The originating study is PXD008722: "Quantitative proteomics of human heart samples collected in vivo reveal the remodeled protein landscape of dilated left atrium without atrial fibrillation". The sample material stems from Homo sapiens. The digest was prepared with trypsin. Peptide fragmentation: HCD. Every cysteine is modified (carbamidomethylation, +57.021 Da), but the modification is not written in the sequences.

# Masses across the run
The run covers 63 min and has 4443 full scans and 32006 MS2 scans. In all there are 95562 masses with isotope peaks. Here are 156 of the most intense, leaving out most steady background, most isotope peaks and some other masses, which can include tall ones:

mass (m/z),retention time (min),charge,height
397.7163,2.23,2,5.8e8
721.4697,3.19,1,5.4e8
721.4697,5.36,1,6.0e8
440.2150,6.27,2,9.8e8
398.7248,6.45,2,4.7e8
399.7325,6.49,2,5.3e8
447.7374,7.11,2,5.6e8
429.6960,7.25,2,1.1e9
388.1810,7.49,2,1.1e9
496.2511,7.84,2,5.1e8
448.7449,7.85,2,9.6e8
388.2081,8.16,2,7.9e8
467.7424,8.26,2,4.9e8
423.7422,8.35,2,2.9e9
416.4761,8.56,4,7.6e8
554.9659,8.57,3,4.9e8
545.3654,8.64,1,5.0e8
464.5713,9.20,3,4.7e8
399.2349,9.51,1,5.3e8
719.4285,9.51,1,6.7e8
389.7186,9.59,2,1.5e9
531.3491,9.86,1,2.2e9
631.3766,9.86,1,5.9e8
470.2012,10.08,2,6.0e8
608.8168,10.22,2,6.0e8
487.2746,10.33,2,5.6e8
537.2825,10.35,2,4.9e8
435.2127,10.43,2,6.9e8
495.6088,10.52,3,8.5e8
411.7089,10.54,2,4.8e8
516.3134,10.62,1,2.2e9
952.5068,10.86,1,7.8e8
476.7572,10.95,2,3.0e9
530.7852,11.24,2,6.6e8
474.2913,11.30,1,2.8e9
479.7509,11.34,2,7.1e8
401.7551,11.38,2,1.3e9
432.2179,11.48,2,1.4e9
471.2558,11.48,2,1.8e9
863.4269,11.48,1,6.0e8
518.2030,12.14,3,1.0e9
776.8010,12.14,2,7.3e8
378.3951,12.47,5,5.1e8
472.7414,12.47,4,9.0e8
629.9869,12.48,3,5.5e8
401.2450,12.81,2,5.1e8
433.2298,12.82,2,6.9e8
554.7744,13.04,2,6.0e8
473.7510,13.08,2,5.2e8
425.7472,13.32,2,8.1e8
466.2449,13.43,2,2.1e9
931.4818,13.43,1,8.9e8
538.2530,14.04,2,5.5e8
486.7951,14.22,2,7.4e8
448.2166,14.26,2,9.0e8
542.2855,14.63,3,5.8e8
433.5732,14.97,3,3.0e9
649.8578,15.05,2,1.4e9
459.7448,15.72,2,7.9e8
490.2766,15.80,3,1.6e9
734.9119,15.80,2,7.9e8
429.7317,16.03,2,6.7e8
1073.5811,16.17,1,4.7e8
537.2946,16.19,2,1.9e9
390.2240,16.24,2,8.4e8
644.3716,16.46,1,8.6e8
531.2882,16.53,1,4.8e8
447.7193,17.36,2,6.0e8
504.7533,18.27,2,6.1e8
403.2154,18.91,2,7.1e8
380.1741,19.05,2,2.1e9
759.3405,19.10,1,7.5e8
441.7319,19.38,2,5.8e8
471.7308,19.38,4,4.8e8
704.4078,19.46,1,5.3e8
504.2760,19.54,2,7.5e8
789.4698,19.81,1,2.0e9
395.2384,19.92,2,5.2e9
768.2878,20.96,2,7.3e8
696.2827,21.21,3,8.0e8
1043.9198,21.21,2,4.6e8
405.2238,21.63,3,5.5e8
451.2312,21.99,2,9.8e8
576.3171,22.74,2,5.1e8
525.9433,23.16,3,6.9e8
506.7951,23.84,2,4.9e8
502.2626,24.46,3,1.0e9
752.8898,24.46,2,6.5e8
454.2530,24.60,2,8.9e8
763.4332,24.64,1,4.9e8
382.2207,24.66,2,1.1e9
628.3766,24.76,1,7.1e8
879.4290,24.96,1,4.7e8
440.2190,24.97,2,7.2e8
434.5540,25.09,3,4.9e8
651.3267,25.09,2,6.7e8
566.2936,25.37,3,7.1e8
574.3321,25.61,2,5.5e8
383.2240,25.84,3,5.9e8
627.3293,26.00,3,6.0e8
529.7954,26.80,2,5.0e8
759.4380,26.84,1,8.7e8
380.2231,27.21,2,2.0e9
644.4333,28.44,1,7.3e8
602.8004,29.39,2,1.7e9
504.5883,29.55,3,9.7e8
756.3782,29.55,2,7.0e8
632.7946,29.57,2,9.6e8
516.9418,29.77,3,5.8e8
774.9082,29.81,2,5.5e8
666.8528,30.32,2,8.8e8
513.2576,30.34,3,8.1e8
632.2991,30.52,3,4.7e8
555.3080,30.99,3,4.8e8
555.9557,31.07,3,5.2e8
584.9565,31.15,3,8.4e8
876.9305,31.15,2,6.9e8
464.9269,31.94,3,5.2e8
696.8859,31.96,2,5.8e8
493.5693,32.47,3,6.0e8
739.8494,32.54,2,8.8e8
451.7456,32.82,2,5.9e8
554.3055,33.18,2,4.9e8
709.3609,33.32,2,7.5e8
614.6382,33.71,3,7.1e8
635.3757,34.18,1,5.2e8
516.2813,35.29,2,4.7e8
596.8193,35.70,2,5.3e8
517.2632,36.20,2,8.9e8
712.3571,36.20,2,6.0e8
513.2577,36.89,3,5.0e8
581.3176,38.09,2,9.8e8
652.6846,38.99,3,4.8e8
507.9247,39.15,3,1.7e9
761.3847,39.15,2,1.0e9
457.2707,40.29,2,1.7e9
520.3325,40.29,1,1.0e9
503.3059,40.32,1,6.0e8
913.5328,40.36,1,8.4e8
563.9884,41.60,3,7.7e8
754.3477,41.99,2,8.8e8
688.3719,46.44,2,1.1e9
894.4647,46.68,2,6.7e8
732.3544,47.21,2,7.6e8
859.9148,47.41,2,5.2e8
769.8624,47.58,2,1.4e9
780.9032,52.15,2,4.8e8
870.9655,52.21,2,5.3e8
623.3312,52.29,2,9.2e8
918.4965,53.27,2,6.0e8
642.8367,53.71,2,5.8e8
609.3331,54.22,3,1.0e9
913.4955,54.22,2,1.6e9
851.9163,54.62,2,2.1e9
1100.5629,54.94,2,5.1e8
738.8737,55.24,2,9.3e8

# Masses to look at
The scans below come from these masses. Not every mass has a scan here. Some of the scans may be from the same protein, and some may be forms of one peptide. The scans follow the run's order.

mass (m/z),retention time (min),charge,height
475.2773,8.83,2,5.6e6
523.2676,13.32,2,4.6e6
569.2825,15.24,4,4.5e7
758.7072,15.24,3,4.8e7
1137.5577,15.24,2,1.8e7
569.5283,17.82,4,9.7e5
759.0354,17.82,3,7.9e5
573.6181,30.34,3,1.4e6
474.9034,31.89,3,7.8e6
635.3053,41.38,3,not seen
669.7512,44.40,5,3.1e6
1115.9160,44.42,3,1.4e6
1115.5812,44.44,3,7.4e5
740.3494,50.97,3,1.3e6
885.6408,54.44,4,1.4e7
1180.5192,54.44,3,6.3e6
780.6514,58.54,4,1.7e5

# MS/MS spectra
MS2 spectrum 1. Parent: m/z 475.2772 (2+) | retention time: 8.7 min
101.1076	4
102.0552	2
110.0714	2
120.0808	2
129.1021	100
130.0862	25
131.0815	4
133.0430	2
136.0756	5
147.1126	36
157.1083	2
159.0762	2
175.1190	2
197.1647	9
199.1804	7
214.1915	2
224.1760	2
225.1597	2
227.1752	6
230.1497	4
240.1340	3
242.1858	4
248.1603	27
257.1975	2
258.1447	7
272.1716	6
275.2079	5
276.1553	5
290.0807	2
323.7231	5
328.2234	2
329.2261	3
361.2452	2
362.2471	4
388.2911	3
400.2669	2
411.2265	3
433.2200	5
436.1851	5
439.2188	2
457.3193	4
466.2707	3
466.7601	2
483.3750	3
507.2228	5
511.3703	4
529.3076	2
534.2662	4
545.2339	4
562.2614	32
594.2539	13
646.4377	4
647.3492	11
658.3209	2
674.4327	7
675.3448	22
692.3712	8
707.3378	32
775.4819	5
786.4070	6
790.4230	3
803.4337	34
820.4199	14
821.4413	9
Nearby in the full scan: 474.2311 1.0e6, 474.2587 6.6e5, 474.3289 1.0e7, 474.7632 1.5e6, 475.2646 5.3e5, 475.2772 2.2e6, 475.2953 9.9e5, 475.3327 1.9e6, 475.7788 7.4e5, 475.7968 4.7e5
Peptide call: RFEELKK
Match probability: 99%
Also possible: none found
Protein: IST1 homolog (IST1, P53990)
Peak annotations: 129.10: y1-H2O+, 147.11: y1+, 803.43: b6+, 562.26: b4+, 130.09: y1-NH3+, 675.34: b5+, 647.35: a5+, 786.41: b6-NH3+, 275.21: y2+, 433.22: b3+, 534.27: a4+, 101.11: imm(K), 545.23: b4-NH3+, 388.29: y3+, 466.27: precursor-H2O++, 102.06: imm(E), 466.76: precursor-NH3++, 658.32: b5-NH3+, 257.20: y2-H2O+, 120.08: imm(F)

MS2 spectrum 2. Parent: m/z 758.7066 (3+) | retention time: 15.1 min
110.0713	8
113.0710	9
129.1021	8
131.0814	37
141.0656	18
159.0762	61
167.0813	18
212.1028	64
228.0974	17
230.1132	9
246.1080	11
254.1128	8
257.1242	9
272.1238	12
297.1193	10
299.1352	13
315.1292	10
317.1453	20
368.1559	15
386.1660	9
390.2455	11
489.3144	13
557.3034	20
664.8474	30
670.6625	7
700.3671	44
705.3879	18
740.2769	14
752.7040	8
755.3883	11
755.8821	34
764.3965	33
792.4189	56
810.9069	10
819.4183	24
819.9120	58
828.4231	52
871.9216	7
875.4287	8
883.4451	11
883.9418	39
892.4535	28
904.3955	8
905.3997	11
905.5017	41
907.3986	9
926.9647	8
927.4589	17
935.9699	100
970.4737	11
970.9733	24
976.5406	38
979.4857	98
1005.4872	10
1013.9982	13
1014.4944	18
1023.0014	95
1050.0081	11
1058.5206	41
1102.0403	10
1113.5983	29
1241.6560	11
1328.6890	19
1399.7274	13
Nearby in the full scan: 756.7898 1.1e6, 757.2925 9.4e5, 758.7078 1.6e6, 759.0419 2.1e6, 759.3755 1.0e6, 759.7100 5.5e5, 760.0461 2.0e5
Peptide call: ASASSSQQQASQHALSSEVSRK
Match probability: 99%
Also possible: none found
Protein: Myomesin-1 (MYOM1, P52179)
Peak annotations: 935.97: y17++, 979.49: y18++, 1023.00: y19++, 212.10: b3-H2O+, 159.08: b2+, 819.91: y15-NH3++, 792.42: y7+, 828.42: y15++, 700.37: y13++, 905.50: y8+, 1058.52: y20++, 883.94: y16-NH3++, 976.54: y9+, 131.08: a2+, 755.88: y14-NH3++, 764.40: y14++, 664.85: y12++, 1113.60: y10+, 892.45: y16++, 970.97: y18-NH3++, 819.42: y15-H2O++, 557.30: y10++, 317.15: b4+, 1328.69: y12+, 1014.49: y19-NH3++, 705.39: y6+, 141.07: b2-H2O+, 228.10: int. SAS-H2O, 927.46: y17-NH3++, 1014.00: y19-H2O++, 1399.73: y13+, 489.31: y4+, 299.14: b4-H2O+, 390.25: y3+, 970.47: y18-H2O++, 1241.66: y11+, 755.39: y14-H2O++, 246.11: int. SAS, 1050.01: y20-NH3++, 883.45: y16-H2O++, 1102.04: y21++, 230.11: b3+, 257.12: int. QQ, 386.17: b5-H2O+, 129.10: y1-H2O+, 110.07: imm(H), 926.96: y17-H2O++, 752.70: precursor-H2O+++

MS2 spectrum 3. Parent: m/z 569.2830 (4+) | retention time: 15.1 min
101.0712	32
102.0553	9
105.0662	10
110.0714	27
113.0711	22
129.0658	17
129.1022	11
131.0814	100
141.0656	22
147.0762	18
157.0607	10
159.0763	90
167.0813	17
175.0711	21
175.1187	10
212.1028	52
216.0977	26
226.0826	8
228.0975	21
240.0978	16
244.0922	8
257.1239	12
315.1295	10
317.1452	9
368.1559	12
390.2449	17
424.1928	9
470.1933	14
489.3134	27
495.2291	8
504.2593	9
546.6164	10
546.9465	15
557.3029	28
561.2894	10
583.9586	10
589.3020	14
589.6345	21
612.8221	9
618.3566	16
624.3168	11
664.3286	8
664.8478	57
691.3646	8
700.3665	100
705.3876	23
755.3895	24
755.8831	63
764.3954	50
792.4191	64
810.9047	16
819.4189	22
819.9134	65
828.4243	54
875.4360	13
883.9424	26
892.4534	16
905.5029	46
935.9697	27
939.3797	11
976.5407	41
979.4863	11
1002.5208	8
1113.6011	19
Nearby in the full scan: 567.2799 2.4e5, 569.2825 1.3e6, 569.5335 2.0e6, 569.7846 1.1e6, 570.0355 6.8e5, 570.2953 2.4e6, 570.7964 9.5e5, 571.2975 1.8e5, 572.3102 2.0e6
Same neutral mass as scan 2, at another charge and at about the same time. The peaks in common include scan 2's y10++, y12++, y13++, y14++, y15++, y16++, y17++ and y18++.
Peptide call: ASASSSQQQASQHALSSEVSRK
Match probability: 99%
Also possible: none found
Protein: Myomesin-1 (MYOM1, P52179)
Peak annotations: 700.37: y13++, 131.08: a2+, 159.08: b2+, 819.91: y15-NH3++, 792.42: y7+, 755.88: y14-NH3++, 664.85: y12++, 828.42: y15++, 212.10: b3-H2O+, 764.40: y14++, 905.50: y8+, 976.54: y9+, 101.07: imm(Q), 557.30: y10++, 935.97: y17++, 489.31: y4+, 110.07: imm(H), 883.94: y16-NH3++, 216.10: int. SQ, 755.39: y14-H2O++, 705.39: y6+, 141.07: b2-H2O+, 819.42: y15-H2O++, 175.07: int. SS, 1113.60: y10+, 147.08: int. SS-CO, 390.24: y3+, 892.45: y16++, 618.36: y5+, 257.12: int. QQ, 129.10: y1-H2O+, 979.49: y18++, 624.32: y17+++, 157.06: int. SS-H2O, 102.06: imm(E), 424.19: int. ASQH, 612.82: y11-NH3++, 317.15: b4+, 691.36: y13-H2O++

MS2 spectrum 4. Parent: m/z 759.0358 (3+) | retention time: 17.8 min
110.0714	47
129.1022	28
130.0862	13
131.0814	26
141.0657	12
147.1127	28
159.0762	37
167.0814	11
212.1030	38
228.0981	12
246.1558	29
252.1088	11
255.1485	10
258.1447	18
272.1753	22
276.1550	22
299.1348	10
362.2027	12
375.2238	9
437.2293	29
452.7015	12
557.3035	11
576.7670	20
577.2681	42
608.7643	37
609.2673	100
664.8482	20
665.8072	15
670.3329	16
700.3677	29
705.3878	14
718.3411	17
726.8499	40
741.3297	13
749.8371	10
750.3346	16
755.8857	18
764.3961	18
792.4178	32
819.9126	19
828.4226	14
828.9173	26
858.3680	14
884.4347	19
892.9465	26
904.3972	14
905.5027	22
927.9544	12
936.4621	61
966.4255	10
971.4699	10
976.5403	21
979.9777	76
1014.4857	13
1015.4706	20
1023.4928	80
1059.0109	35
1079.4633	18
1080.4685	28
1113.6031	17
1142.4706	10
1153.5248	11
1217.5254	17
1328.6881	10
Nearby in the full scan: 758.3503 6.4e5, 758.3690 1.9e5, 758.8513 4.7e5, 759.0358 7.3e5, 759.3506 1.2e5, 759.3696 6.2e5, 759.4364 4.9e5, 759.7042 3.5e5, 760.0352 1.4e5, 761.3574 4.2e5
Against scan 3, the neutral mass is about 0.98 Da heavier. Recurring here: that scan's y7+, y8+, y9+, y10+, y10++, y12++, y13++ and y14++. Moved by the same mass, divided by the ion's charge: that scan's y15++ to 828.92, y16++ to 892.95, y17++ to 936.46, y18++ to 979.98.
Peptide call: ASASSSQQ(+0.98)QASQHALSSEVSRK
Match probability: 55%
Also possible: ASASSSQ(+0.98)QQASQHALSSEVSRK [40%]
Protein: Myomesin-1 (MYOM1, P52179)
Peak annotations for the leading candidate: 1023.49: y19++, 979.98: y18++, 936.46: y17++, 110.07: imm(H), 212.10: b3-H2O+, 159.08: b2+, 1059.01: y20++, 792.42: y7+, 700.37: y13++, 147.11: y1+, 129.10: y1-H2O+, 828.92: y15++, 892.95: y16++, 131.08: a2+, 905.50: y8+, 976.54: y9+, 664.85: y12++, 884.43: y16-NH3++, 819.91: y15-H2O++, 764.40: y14++, 755.89: y14-NH3++, 1113.60: y10+, 705.39: y6+, 130.09: y1-NH3+, 1014.49: y19-H2O++, 141.07: b2-H2O+, 927.95: y17-NH3++, 557.30: y10++, 971.47: y18-NH3++, 1328.69: y12+, 299.13: b4-H2O+

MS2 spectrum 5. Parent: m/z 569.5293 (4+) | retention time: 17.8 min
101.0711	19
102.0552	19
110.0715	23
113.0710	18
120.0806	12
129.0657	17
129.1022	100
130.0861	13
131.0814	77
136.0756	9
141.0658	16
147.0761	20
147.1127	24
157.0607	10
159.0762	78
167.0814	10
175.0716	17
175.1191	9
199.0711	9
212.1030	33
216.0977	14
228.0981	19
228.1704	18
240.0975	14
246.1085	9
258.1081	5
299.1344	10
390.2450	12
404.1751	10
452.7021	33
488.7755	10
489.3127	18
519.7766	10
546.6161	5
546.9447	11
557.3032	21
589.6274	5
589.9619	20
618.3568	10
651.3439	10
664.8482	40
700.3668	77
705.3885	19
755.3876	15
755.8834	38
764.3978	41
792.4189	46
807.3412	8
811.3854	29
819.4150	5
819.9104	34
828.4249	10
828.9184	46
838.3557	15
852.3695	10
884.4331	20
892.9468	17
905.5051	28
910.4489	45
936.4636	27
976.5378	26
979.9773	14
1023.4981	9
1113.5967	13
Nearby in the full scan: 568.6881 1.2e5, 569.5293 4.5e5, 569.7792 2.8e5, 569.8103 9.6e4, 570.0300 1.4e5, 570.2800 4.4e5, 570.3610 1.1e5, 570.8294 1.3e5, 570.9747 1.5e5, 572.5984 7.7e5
Against scan 3, the neutral mass is about 0.99 Da heavier. Recurring here: that scan's y7+, y8+, y9+, y10+, y10++, y12++, y13++ and y14++. Moved by the same mass, divided by the ion's charge: that scan's y15++ to 828.92, y16++ to 892.95, y17++ to 936.46, y18++ to 979.98.
Peptide call: ASASSSQQ(+0.98)QASQHALSSEVSRK
Match probability: 55%
Also possible: ASASSSQ(+0.98)QQASQHALSSEVSRK [40%]
Protein: Myomesin-1 (MYOM1, P52179)
Peak annotations for the leading candidate: 129.10: y1-H2O+, 159.08: b2+, 131.08: a2+, 700.37: y13++, 792.42: y7+, 828.92: y15++, 764.40: y14++, 664.85: y12++, 755.88: y14-NH3++, 819.91: y15-H2O++, 212.10: b3-H2O+, 905.51: y8+, 936.46: y17++, 976.54: y9+, 147.11: y1+, 110.07: imm(H), 557.30: y10++, 147.08: int. SS-CO, 884.43: y16-NH3++, 101.07: imm(Q), 102.06: imm(E), 705.39: y6+, 228.10: int. SAS-H2O, 489.31: y4+, 892.95: y16++, 175.07: int. SS, 141.07: b2-H2O+, 755.39: y14-H2O++, 216.10: int. SQ, 979.98: y18++, 1113.60: y10+, 130.09: y1-NH3+, 390.25: y3+, 618.36: y5+, 404.18: b5+, 488.78: y9++, 299.13: b4-H2O+, 157.06: int. SS-H2O, 1023.50: y19++, 246.11: int. SAS, 258.11: int. QQ(+0.98)

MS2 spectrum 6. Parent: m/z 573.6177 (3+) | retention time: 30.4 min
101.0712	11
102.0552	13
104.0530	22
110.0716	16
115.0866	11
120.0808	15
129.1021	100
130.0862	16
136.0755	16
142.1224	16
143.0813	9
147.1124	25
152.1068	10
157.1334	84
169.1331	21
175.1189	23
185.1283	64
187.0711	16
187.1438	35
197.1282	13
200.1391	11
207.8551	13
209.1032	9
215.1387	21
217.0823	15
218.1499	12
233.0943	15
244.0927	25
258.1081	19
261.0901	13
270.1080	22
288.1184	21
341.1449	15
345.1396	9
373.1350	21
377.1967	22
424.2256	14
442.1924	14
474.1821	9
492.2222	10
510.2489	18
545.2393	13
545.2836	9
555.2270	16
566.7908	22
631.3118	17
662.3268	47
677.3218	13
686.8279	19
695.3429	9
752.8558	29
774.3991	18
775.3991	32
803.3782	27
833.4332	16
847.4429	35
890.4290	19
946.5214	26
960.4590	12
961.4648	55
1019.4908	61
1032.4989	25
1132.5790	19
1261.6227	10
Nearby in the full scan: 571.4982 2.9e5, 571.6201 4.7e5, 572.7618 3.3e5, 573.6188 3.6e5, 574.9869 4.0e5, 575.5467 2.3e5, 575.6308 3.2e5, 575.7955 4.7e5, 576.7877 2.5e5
Peptide call: LTDQEIGDGKGLDMAR
Match probability: 99%
Also possible: none found
Protein: Brefeldin A-inhibited guanine nucleotide-exchange protein 2 (ARFGEF2, Q9Y6D5)
Peak annotations: 1019.49: y10+, 662.33: y6+, 187.14: a2+, 847.44: y8+, 752.86: y14++, 803.38: y15++, 175.12: y1+, 566.79: y11++, 377.20: y3+, 104.05: imm(M), 215.14: b2+, 373.14: int. DQE, 686.83: y13-NH3++, 1132.58: y11+, 510.25: y10++, 631.31: y12++, 424.23: y8++, 197.13: b2-H2O+, 102.06: imm(E), 101.07: imm(Q), 492.22: y4+, 1261.62: y12+, 695.34: y13++, 474.18: int. TDQE, 345.14: int. TDQ

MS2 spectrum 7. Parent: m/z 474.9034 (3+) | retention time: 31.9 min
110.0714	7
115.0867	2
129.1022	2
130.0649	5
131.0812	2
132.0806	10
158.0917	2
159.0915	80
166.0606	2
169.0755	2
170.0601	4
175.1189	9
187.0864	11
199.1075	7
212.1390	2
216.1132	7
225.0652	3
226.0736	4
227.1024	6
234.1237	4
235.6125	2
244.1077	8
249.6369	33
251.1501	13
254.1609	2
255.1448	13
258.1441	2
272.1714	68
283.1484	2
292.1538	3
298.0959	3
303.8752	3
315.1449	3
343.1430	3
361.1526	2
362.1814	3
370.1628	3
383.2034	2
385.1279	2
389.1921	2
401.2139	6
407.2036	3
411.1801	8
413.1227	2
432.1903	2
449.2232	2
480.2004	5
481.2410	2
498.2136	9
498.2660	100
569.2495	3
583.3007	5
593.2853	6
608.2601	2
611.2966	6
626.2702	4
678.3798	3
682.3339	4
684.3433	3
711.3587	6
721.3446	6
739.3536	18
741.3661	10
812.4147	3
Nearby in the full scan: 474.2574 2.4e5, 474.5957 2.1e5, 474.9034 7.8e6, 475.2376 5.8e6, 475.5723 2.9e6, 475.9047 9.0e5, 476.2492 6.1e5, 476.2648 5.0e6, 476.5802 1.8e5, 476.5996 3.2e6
Peptide call: LHCSIAGWPEPR
Match probability: 99%
Also possible: none found
Protein: Myomesin-1 (MYOM1, P52179)
Peak annotations: 498.27: y4+, 159.09: imm(W), 272.17: y2+, 249.64: y4++, 739.35: b7+, 251.15: b2+, 255.14: y2-NH3+, 741.37: y6+, 498.21: b4+, 175.12: y1+, 411.18: b3+, 244.11: int. GW, 216.11: int. GW-CO, 110.07: imm(H), 199.11: int. PE-CO, 227.10: int. PE, 401.21: y3+, 593.29: b5-H2O+, 721.34: b7-H2O+, 711.36: a7+, 611.30: b5+, 583.30: a5+, 480.20: b4-H2O+, 682.33: b6+, 684.34: y5+, 298.10: int. HC, 362.18: y6-H2O++, 315.14: int. AGW, 343.14: int. CSI-H2O, 383.20: y3-H2O+, 481.24: y4-NH3+, 385.13: int. HCS, 361.15: int. CSI, 158.09: y1-NH3+, 432.19: int. CSIA, 254.16: y2-H2O+

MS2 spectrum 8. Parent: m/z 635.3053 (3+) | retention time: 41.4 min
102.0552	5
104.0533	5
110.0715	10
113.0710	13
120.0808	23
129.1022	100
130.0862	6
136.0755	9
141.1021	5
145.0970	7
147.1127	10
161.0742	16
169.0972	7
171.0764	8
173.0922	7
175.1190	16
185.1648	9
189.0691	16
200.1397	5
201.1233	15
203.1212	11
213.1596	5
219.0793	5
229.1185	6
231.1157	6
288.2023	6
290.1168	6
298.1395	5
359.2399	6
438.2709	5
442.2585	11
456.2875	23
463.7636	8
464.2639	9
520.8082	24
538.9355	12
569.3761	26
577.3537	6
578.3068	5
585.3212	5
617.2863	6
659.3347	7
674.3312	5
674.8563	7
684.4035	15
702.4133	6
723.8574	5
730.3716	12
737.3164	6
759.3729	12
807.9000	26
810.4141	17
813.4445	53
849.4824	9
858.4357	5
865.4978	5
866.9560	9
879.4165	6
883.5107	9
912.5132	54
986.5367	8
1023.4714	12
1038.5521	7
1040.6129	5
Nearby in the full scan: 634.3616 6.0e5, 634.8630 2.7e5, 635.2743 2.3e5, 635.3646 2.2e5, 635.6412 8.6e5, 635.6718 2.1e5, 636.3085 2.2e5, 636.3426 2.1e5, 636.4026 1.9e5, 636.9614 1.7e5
Peptide call: GMTPAEAEMHFLENAKK
Match probability: 99%
Also possible: none found
Protein: Band 4.1-like protein 3 (EPB41L3, Q9Y2J2)
Peak annotations: 129.10: y1-H2O+, 807.90: y14++, 120.08: imm(F), 161.07: a2+, 189.07: b2+, 684.40: y6-H2O+, 538.94: y14+++, 759.37: y13++, 147.11: y1+, 110.07: imm(H), 849.48: y7+, 986.54: y8+, 659.33: y11++, 130.09: y1-NH3+, 702.41: y6+, 290.12: b3+, 102.06: imm(E), 723.86: y12++, 298.14: int. PAE, 104.05: imm(M)
Likely interfering peptide: DLKVEDIPLAR, 2+, precursor 634.86. Ions: 175.12: y1+, 229.12: b2+, 359.24: y3+, 569.38: y5+, 585.32: b5+, 813.44: y7+, 912.51: y8+, 1040.61: y9+

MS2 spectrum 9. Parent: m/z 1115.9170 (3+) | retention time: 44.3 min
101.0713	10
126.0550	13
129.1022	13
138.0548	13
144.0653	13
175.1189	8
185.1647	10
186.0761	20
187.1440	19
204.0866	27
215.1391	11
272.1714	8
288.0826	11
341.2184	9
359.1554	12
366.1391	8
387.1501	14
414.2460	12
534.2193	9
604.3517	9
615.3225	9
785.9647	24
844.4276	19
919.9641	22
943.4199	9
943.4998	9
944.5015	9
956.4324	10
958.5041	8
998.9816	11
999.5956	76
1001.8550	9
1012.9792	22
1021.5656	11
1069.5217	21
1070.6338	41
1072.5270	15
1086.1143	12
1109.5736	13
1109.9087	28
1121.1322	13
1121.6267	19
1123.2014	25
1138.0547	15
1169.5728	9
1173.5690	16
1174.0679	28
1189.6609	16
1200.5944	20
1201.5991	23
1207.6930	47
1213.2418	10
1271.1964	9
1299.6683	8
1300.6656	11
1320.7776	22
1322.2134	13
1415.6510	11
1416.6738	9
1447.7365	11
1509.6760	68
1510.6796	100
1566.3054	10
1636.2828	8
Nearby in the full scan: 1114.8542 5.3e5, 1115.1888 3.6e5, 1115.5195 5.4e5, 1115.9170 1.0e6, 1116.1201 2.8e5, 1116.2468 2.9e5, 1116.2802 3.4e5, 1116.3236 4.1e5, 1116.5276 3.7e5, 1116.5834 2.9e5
Peptide call: TLEETETYHAKLNEDHLLHAPEFIIKPR isolated at M+1
Match probability: 99%
Also possible: none found
Protein: Myomesin-1 (MYOM1, P52179)
Peak annotations: 999.60: y8+, 1207.69: y10+, 1070.63: y9+, 1109.91: precursor-NH3+++, 1174.07: b20++ 13C, 785.96: y13++, 1320.78: y11+, 1012.98: b17++, 1069.52: b18++, 1121.63: y19++ 13C, 187.14: a2+, 1189.66: y20++, 1173.57: b20++, 1138.05: b19++, 1121.13: y19++, 1109.57: precursor-H2O+++, 215.14: b2+, 1021.57: y17++, 956.43: b16++, 1271.20: y21++, 604.35: y10++, 175.12: y1+, 272.17: y2+

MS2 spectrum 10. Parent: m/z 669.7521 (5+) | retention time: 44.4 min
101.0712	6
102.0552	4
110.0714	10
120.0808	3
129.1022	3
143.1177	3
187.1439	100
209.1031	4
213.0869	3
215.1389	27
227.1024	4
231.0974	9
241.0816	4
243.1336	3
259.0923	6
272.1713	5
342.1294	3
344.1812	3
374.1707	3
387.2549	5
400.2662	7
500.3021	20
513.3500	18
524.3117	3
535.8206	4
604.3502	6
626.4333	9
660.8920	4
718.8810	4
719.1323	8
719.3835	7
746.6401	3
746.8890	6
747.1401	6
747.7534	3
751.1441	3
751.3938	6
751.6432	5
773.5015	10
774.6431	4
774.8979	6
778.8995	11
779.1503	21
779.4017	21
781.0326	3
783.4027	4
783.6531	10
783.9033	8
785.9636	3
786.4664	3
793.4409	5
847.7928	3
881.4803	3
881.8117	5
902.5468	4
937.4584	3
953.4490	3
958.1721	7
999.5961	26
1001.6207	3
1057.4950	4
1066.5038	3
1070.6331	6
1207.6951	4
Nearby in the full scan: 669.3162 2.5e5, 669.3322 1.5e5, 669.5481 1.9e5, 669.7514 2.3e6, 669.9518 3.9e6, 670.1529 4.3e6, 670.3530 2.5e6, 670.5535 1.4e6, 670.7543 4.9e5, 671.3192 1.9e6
Peptide call: TLEETETYHAKLNEDHLLHAPEFIIKPR
Match probability: 99%
Also possible: none found
Protein: Myomesin-1 (MYOM1, P52179)
Peak annotations: 187.14: a2+, 215.14: b2+, 999.60: y8+, 500.30: y8++, 513.35: y4+, 773.50: y6+, 110.07: imm(H), 231.10: int. ET, 626.43: y5+, 400.27: y3+, 958.17: y24+++, 1070.63: y9+, 604.35: y10++, 259.09: int. EE, 881.81: y22+++ 13C, 387.25: y6++, 272.17: y2+, 793.44: y20+++, 535.82: y9++, 902.55: y7+, 227.10: int. PE, 209.10: int. HA, 241.08: int. EE-H2O, 102.06: imm(E), 660.89: y11++, 1207.70: y10+, 213.09: int. ET-H2O, 243.13: int. LE, 374.17: int. PEF, 120.08: imm(F), 847.79: y21+++, 344.18: b3+, 524.31: y13+++, 786.47: y13++ 13C, 881.48: y22+++, 747.75: y19+++, 785.96: y13++

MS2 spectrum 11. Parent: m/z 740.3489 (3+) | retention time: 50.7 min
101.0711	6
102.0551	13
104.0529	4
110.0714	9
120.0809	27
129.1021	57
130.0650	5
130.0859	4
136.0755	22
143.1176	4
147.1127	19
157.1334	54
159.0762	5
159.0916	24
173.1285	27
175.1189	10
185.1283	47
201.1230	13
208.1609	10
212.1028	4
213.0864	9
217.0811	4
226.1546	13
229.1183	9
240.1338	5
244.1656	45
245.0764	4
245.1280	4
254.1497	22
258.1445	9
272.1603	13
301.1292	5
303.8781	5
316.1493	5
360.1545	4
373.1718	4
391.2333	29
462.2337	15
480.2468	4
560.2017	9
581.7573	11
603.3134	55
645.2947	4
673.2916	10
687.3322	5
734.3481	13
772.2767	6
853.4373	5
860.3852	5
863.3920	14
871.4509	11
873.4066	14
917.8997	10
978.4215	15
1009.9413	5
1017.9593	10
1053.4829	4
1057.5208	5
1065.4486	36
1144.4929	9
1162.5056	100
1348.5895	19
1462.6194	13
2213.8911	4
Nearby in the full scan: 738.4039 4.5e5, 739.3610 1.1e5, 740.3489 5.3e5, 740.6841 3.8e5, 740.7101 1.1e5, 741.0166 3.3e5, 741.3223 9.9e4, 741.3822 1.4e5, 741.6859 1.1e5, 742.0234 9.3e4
Peptide call: LASIDEKNWPSDEMPDFPK
Match probability: 99%
Also possible: none found
Protein: Rho GTPase-activating protein 1 (ARHGAP1, Q07960)
Peak annotations: 1162.51: y10+, 129.10: y1-H2O+, 603.31: y5+, 157.13: a2+, 185.13: b2+, 244.17: y2+, 1065.45: y9+, 391.23: y3+, 120.08: imm(F), 173.13: int. SI-CO, 159.09: imm(W), 254.15: b3-H2O+, 1348.59: y11+, 147.11: y1+, 978.42: y8+, 863.39: y7+, 272.16: b3+, 201.12: int. SI, 226.15: y2-H2O+, 1462.62: y12+, 734.35: y6+, 102.06: imm(E), 871.45: b8+, 581.76: y10++, 917.90: y15++, 1017.96: y17++, 258.14: int. EK, 213.09: int. PD, 229.12: int. ID, 560.20: int. PSDEM, 1144.49: y10-H2O+, 853.44: b8-H2O+, 1057.52: b9+, 240.13: int. EK-H2O, 159.08: int. AS, 860.39: y14++, 316.15: int. SID, 301.13: int. NW, 373.17: int. DEK, 245.08: int. DE, 104.05: imm(M), 245.13: int. FP, 217.08: int. DE-CO, 130.09: y1-NH3+, 1053.48: y18++, 360.15: int. PDF

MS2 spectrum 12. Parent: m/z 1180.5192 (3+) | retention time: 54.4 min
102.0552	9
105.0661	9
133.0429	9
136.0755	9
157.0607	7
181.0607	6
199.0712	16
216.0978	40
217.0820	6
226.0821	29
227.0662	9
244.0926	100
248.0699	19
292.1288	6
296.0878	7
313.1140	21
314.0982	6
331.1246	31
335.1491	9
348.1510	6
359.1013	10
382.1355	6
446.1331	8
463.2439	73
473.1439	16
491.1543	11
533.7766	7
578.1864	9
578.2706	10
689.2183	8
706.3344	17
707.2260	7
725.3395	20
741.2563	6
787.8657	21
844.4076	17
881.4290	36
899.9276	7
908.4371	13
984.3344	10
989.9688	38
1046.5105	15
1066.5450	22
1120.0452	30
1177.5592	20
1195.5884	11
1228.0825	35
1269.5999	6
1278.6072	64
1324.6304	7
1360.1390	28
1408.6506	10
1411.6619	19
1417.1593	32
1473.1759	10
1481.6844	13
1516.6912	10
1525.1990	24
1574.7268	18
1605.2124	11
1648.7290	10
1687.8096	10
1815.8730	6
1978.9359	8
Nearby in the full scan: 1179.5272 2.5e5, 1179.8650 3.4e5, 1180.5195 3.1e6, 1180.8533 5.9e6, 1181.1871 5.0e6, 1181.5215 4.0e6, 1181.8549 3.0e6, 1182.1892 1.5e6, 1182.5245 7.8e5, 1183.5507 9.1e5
Peptide call: NESCSENYTTDFIYQLYSEEGKGVFDCRK
Match probability: 95%
Also possible: none found
Protein: ATP-dependent 6-phosphofructokinase, platelet type (PFKP, Q01813)
Peak annotations: 244.09: b2+, 463.24: y3+, 1278.61: y21++, 216.10: a2+, 989.97: y16++, 881.43: y7+, 1228.08: y20++, 1417.16: y23++, 331.12: b3+, 1120.05: y18++, 226.08: b2-H2O+, 1360.14: y22++, 1525.20: y25++, 1066.55: y9+, 787.87: y13++, 313.11: b3-H2O+, 1177.56: y19++, 725.34: y5+, 248.07: int. SC, 1411.66: y12+, 1574.73: y13+, 844.41: y14++, 706.33: y12++, 199.07: int. ES-H2O, 473.14: b4-H2O+, 1046.51: y17++, 908.44: y15++, 1481.68: y24++, 1195.59: y10+, 1605.21: y26++, 491.15: b4+, 1648.73: y27++, 984.33: b8+, 1473.18: y24-NH3++, 1408.65: y23-NH3++, 578.27: y4+, 1687.81: y14+, 1516.69: y25-NH3++, 133.04: imm(C(cam)), 227.07: b2-NH3+, 136.08: imm(Y), 102.06: imm(E), 578.19: b5+, 1978.94: y16+, 689.22: b6-H2O+, 899.93: y15-NH3++, 707.23: b6+, 1324.63: y11+, 533.78: y9++, 314.10: b3-NH3+, 292.13: int. YQ, 217.08: int. ES, 1815.87: y15+, 1269.60: y21-H2O++

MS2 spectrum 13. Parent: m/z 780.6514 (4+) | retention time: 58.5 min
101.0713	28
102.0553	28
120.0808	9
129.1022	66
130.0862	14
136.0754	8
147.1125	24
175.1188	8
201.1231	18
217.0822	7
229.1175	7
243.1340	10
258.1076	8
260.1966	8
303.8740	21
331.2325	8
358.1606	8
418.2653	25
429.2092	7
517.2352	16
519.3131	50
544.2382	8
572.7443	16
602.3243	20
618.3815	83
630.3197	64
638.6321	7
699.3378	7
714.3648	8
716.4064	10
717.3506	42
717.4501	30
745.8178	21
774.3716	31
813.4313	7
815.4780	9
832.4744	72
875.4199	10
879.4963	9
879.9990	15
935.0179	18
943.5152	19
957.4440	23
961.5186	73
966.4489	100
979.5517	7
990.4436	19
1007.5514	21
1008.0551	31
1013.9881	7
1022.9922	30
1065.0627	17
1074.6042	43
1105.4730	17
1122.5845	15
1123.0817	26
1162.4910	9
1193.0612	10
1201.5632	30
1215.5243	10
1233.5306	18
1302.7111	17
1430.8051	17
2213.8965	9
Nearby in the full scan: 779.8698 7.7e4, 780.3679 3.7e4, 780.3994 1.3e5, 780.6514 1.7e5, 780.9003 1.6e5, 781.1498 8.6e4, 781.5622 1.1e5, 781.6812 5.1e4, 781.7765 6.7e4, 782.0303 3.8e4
Peptide call: ERGSSLSGTDDGAQEVVKDILEDVVTSAIK isolated at M+1
Match probability: 99%
Also possible: none found
Protein: Brefeldin A-inhibited guanine nucleotide-exchange protein 2 (ARFGEF2, Q9Y6D5)
Peak annotations: 966.45: b19++, 618.38: y6+, 961.52: y9+, 832.47: y8+, 129.10: y1-H2O+, 630.32: b6+, 519.31: y5+, 1074.60: y10+, 717.35: b7+, 1008.06: y19++ 13C, 774.37: b8+, 717.45: y7+, 1201.56: b23++, 1022.99: b20++, 102.06: a1+, 101.07: imm(Q), 1123.08: y21++ 13C, 418.27: y4+, 147.11: y1+, 957.44: b19-H2O++, 1007.55: y19++, 745.82: b15++, 602.32: a6+, 990.44: b10+, 1233.53: b13+, 935.02: y17-NH3++, 201.12: y4-NH3++, 1302.71: y12+, 1105.47: b11+, 1065.06: y20++, 1430.81: y13+, 517.24: b5+, 572.74: b12-H2O++, 1122.58: y21++, 880.00: y16++ 13C, 130.09: y1-NH3+, 243.13: int. LE, 1193.06: b23-NH3++, 875.42: b9+, 1215.52: b13-H2O+, 879.50: y16++, 1162.49: b12+, 544.24: b11-H2O++, 258.11: int. QE, 331.23: y3+, 358.16: int. LED, 260.20: y2+, 217.08: int. TD, 1013.99: b20-H2O++, 429.21: b9-H2O++, 699.34: b7-H2O+, 229.12: int. EV

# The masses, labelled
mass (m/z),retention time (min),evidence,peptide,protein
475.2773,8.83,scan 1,RFEELKK,IST1
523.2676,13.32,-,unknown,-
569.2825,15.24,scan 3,ASASSSQQQASQHALSSEVSRK,MYOM1
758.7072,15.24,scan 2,ASASSSQQQASQHALSSEVSRK,MYOM1
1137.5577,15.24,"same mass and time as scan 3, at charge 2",ASASSSQQQASQHALSSEVSRK,MYOM1
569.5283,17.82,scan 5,ASASSSQQ(+0.98)QASQHALSSEVSRK (site uncertain),MYOM1
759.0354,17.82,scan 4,ASASSSQQ(+0.98)QASQHALSSEVSRK (site uncertain),MYOM1
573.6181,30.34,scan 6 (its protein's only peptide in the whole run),LTDQEIGDGKGLDMAR,ARFGEF2 (rests on one peptide)
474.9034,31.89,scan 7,LHCSIAGWPEPR,MYOM1
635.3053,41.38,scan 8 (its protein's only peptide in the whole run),GMTPAEAEMHFLENAKK,EPB41L3 (rests on one peptide)
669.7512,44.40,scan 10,TLEETETYHAKLNEDHLLHAPEFIIKPR,MYOM1
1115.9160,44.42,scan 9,TLEETETYHAKLNEDHLLHAPEFIIKPR isolated at M+1,MYOM1
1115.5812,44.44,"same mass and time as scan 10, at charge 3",TLEETETYHAKLNEDHLLHAPEFIIKPR,MYOM1
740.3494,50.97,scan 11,LASIDEKNWPSDEMPDFPK,ARHGAP1
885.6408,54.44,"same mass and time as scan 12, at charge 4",NESCSENYTTDFIYQLYSEEGKGVFDCRK,PFKP
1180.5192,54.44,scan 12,NESCSENYTTDFIYQLYSEEGKGVFDCRK,PFKP
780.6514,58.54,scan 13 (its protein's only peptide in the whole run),ERGSSLSGTDDGAQEVVKDILEDVVTSAIK isolated at M+1,ARFGEF2 (rests on one peptide)

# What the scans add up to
- Scans 2, 3, 4, 5, 7, 9 and 10: 3 peptides of Myomesin-1 (MYOM1, P52179). These scans cover residues 64-85, 257-284 and 296-307 of its 1685 residues.
- Scans 6 and 13: 2 peptides of Brefeldin A-inhibited guanine nucleotide-exchange protein 2 (ARFGEF2, Q9Y6D5). These scans cover residues 273-302 and 596-611 of its 1785 residues.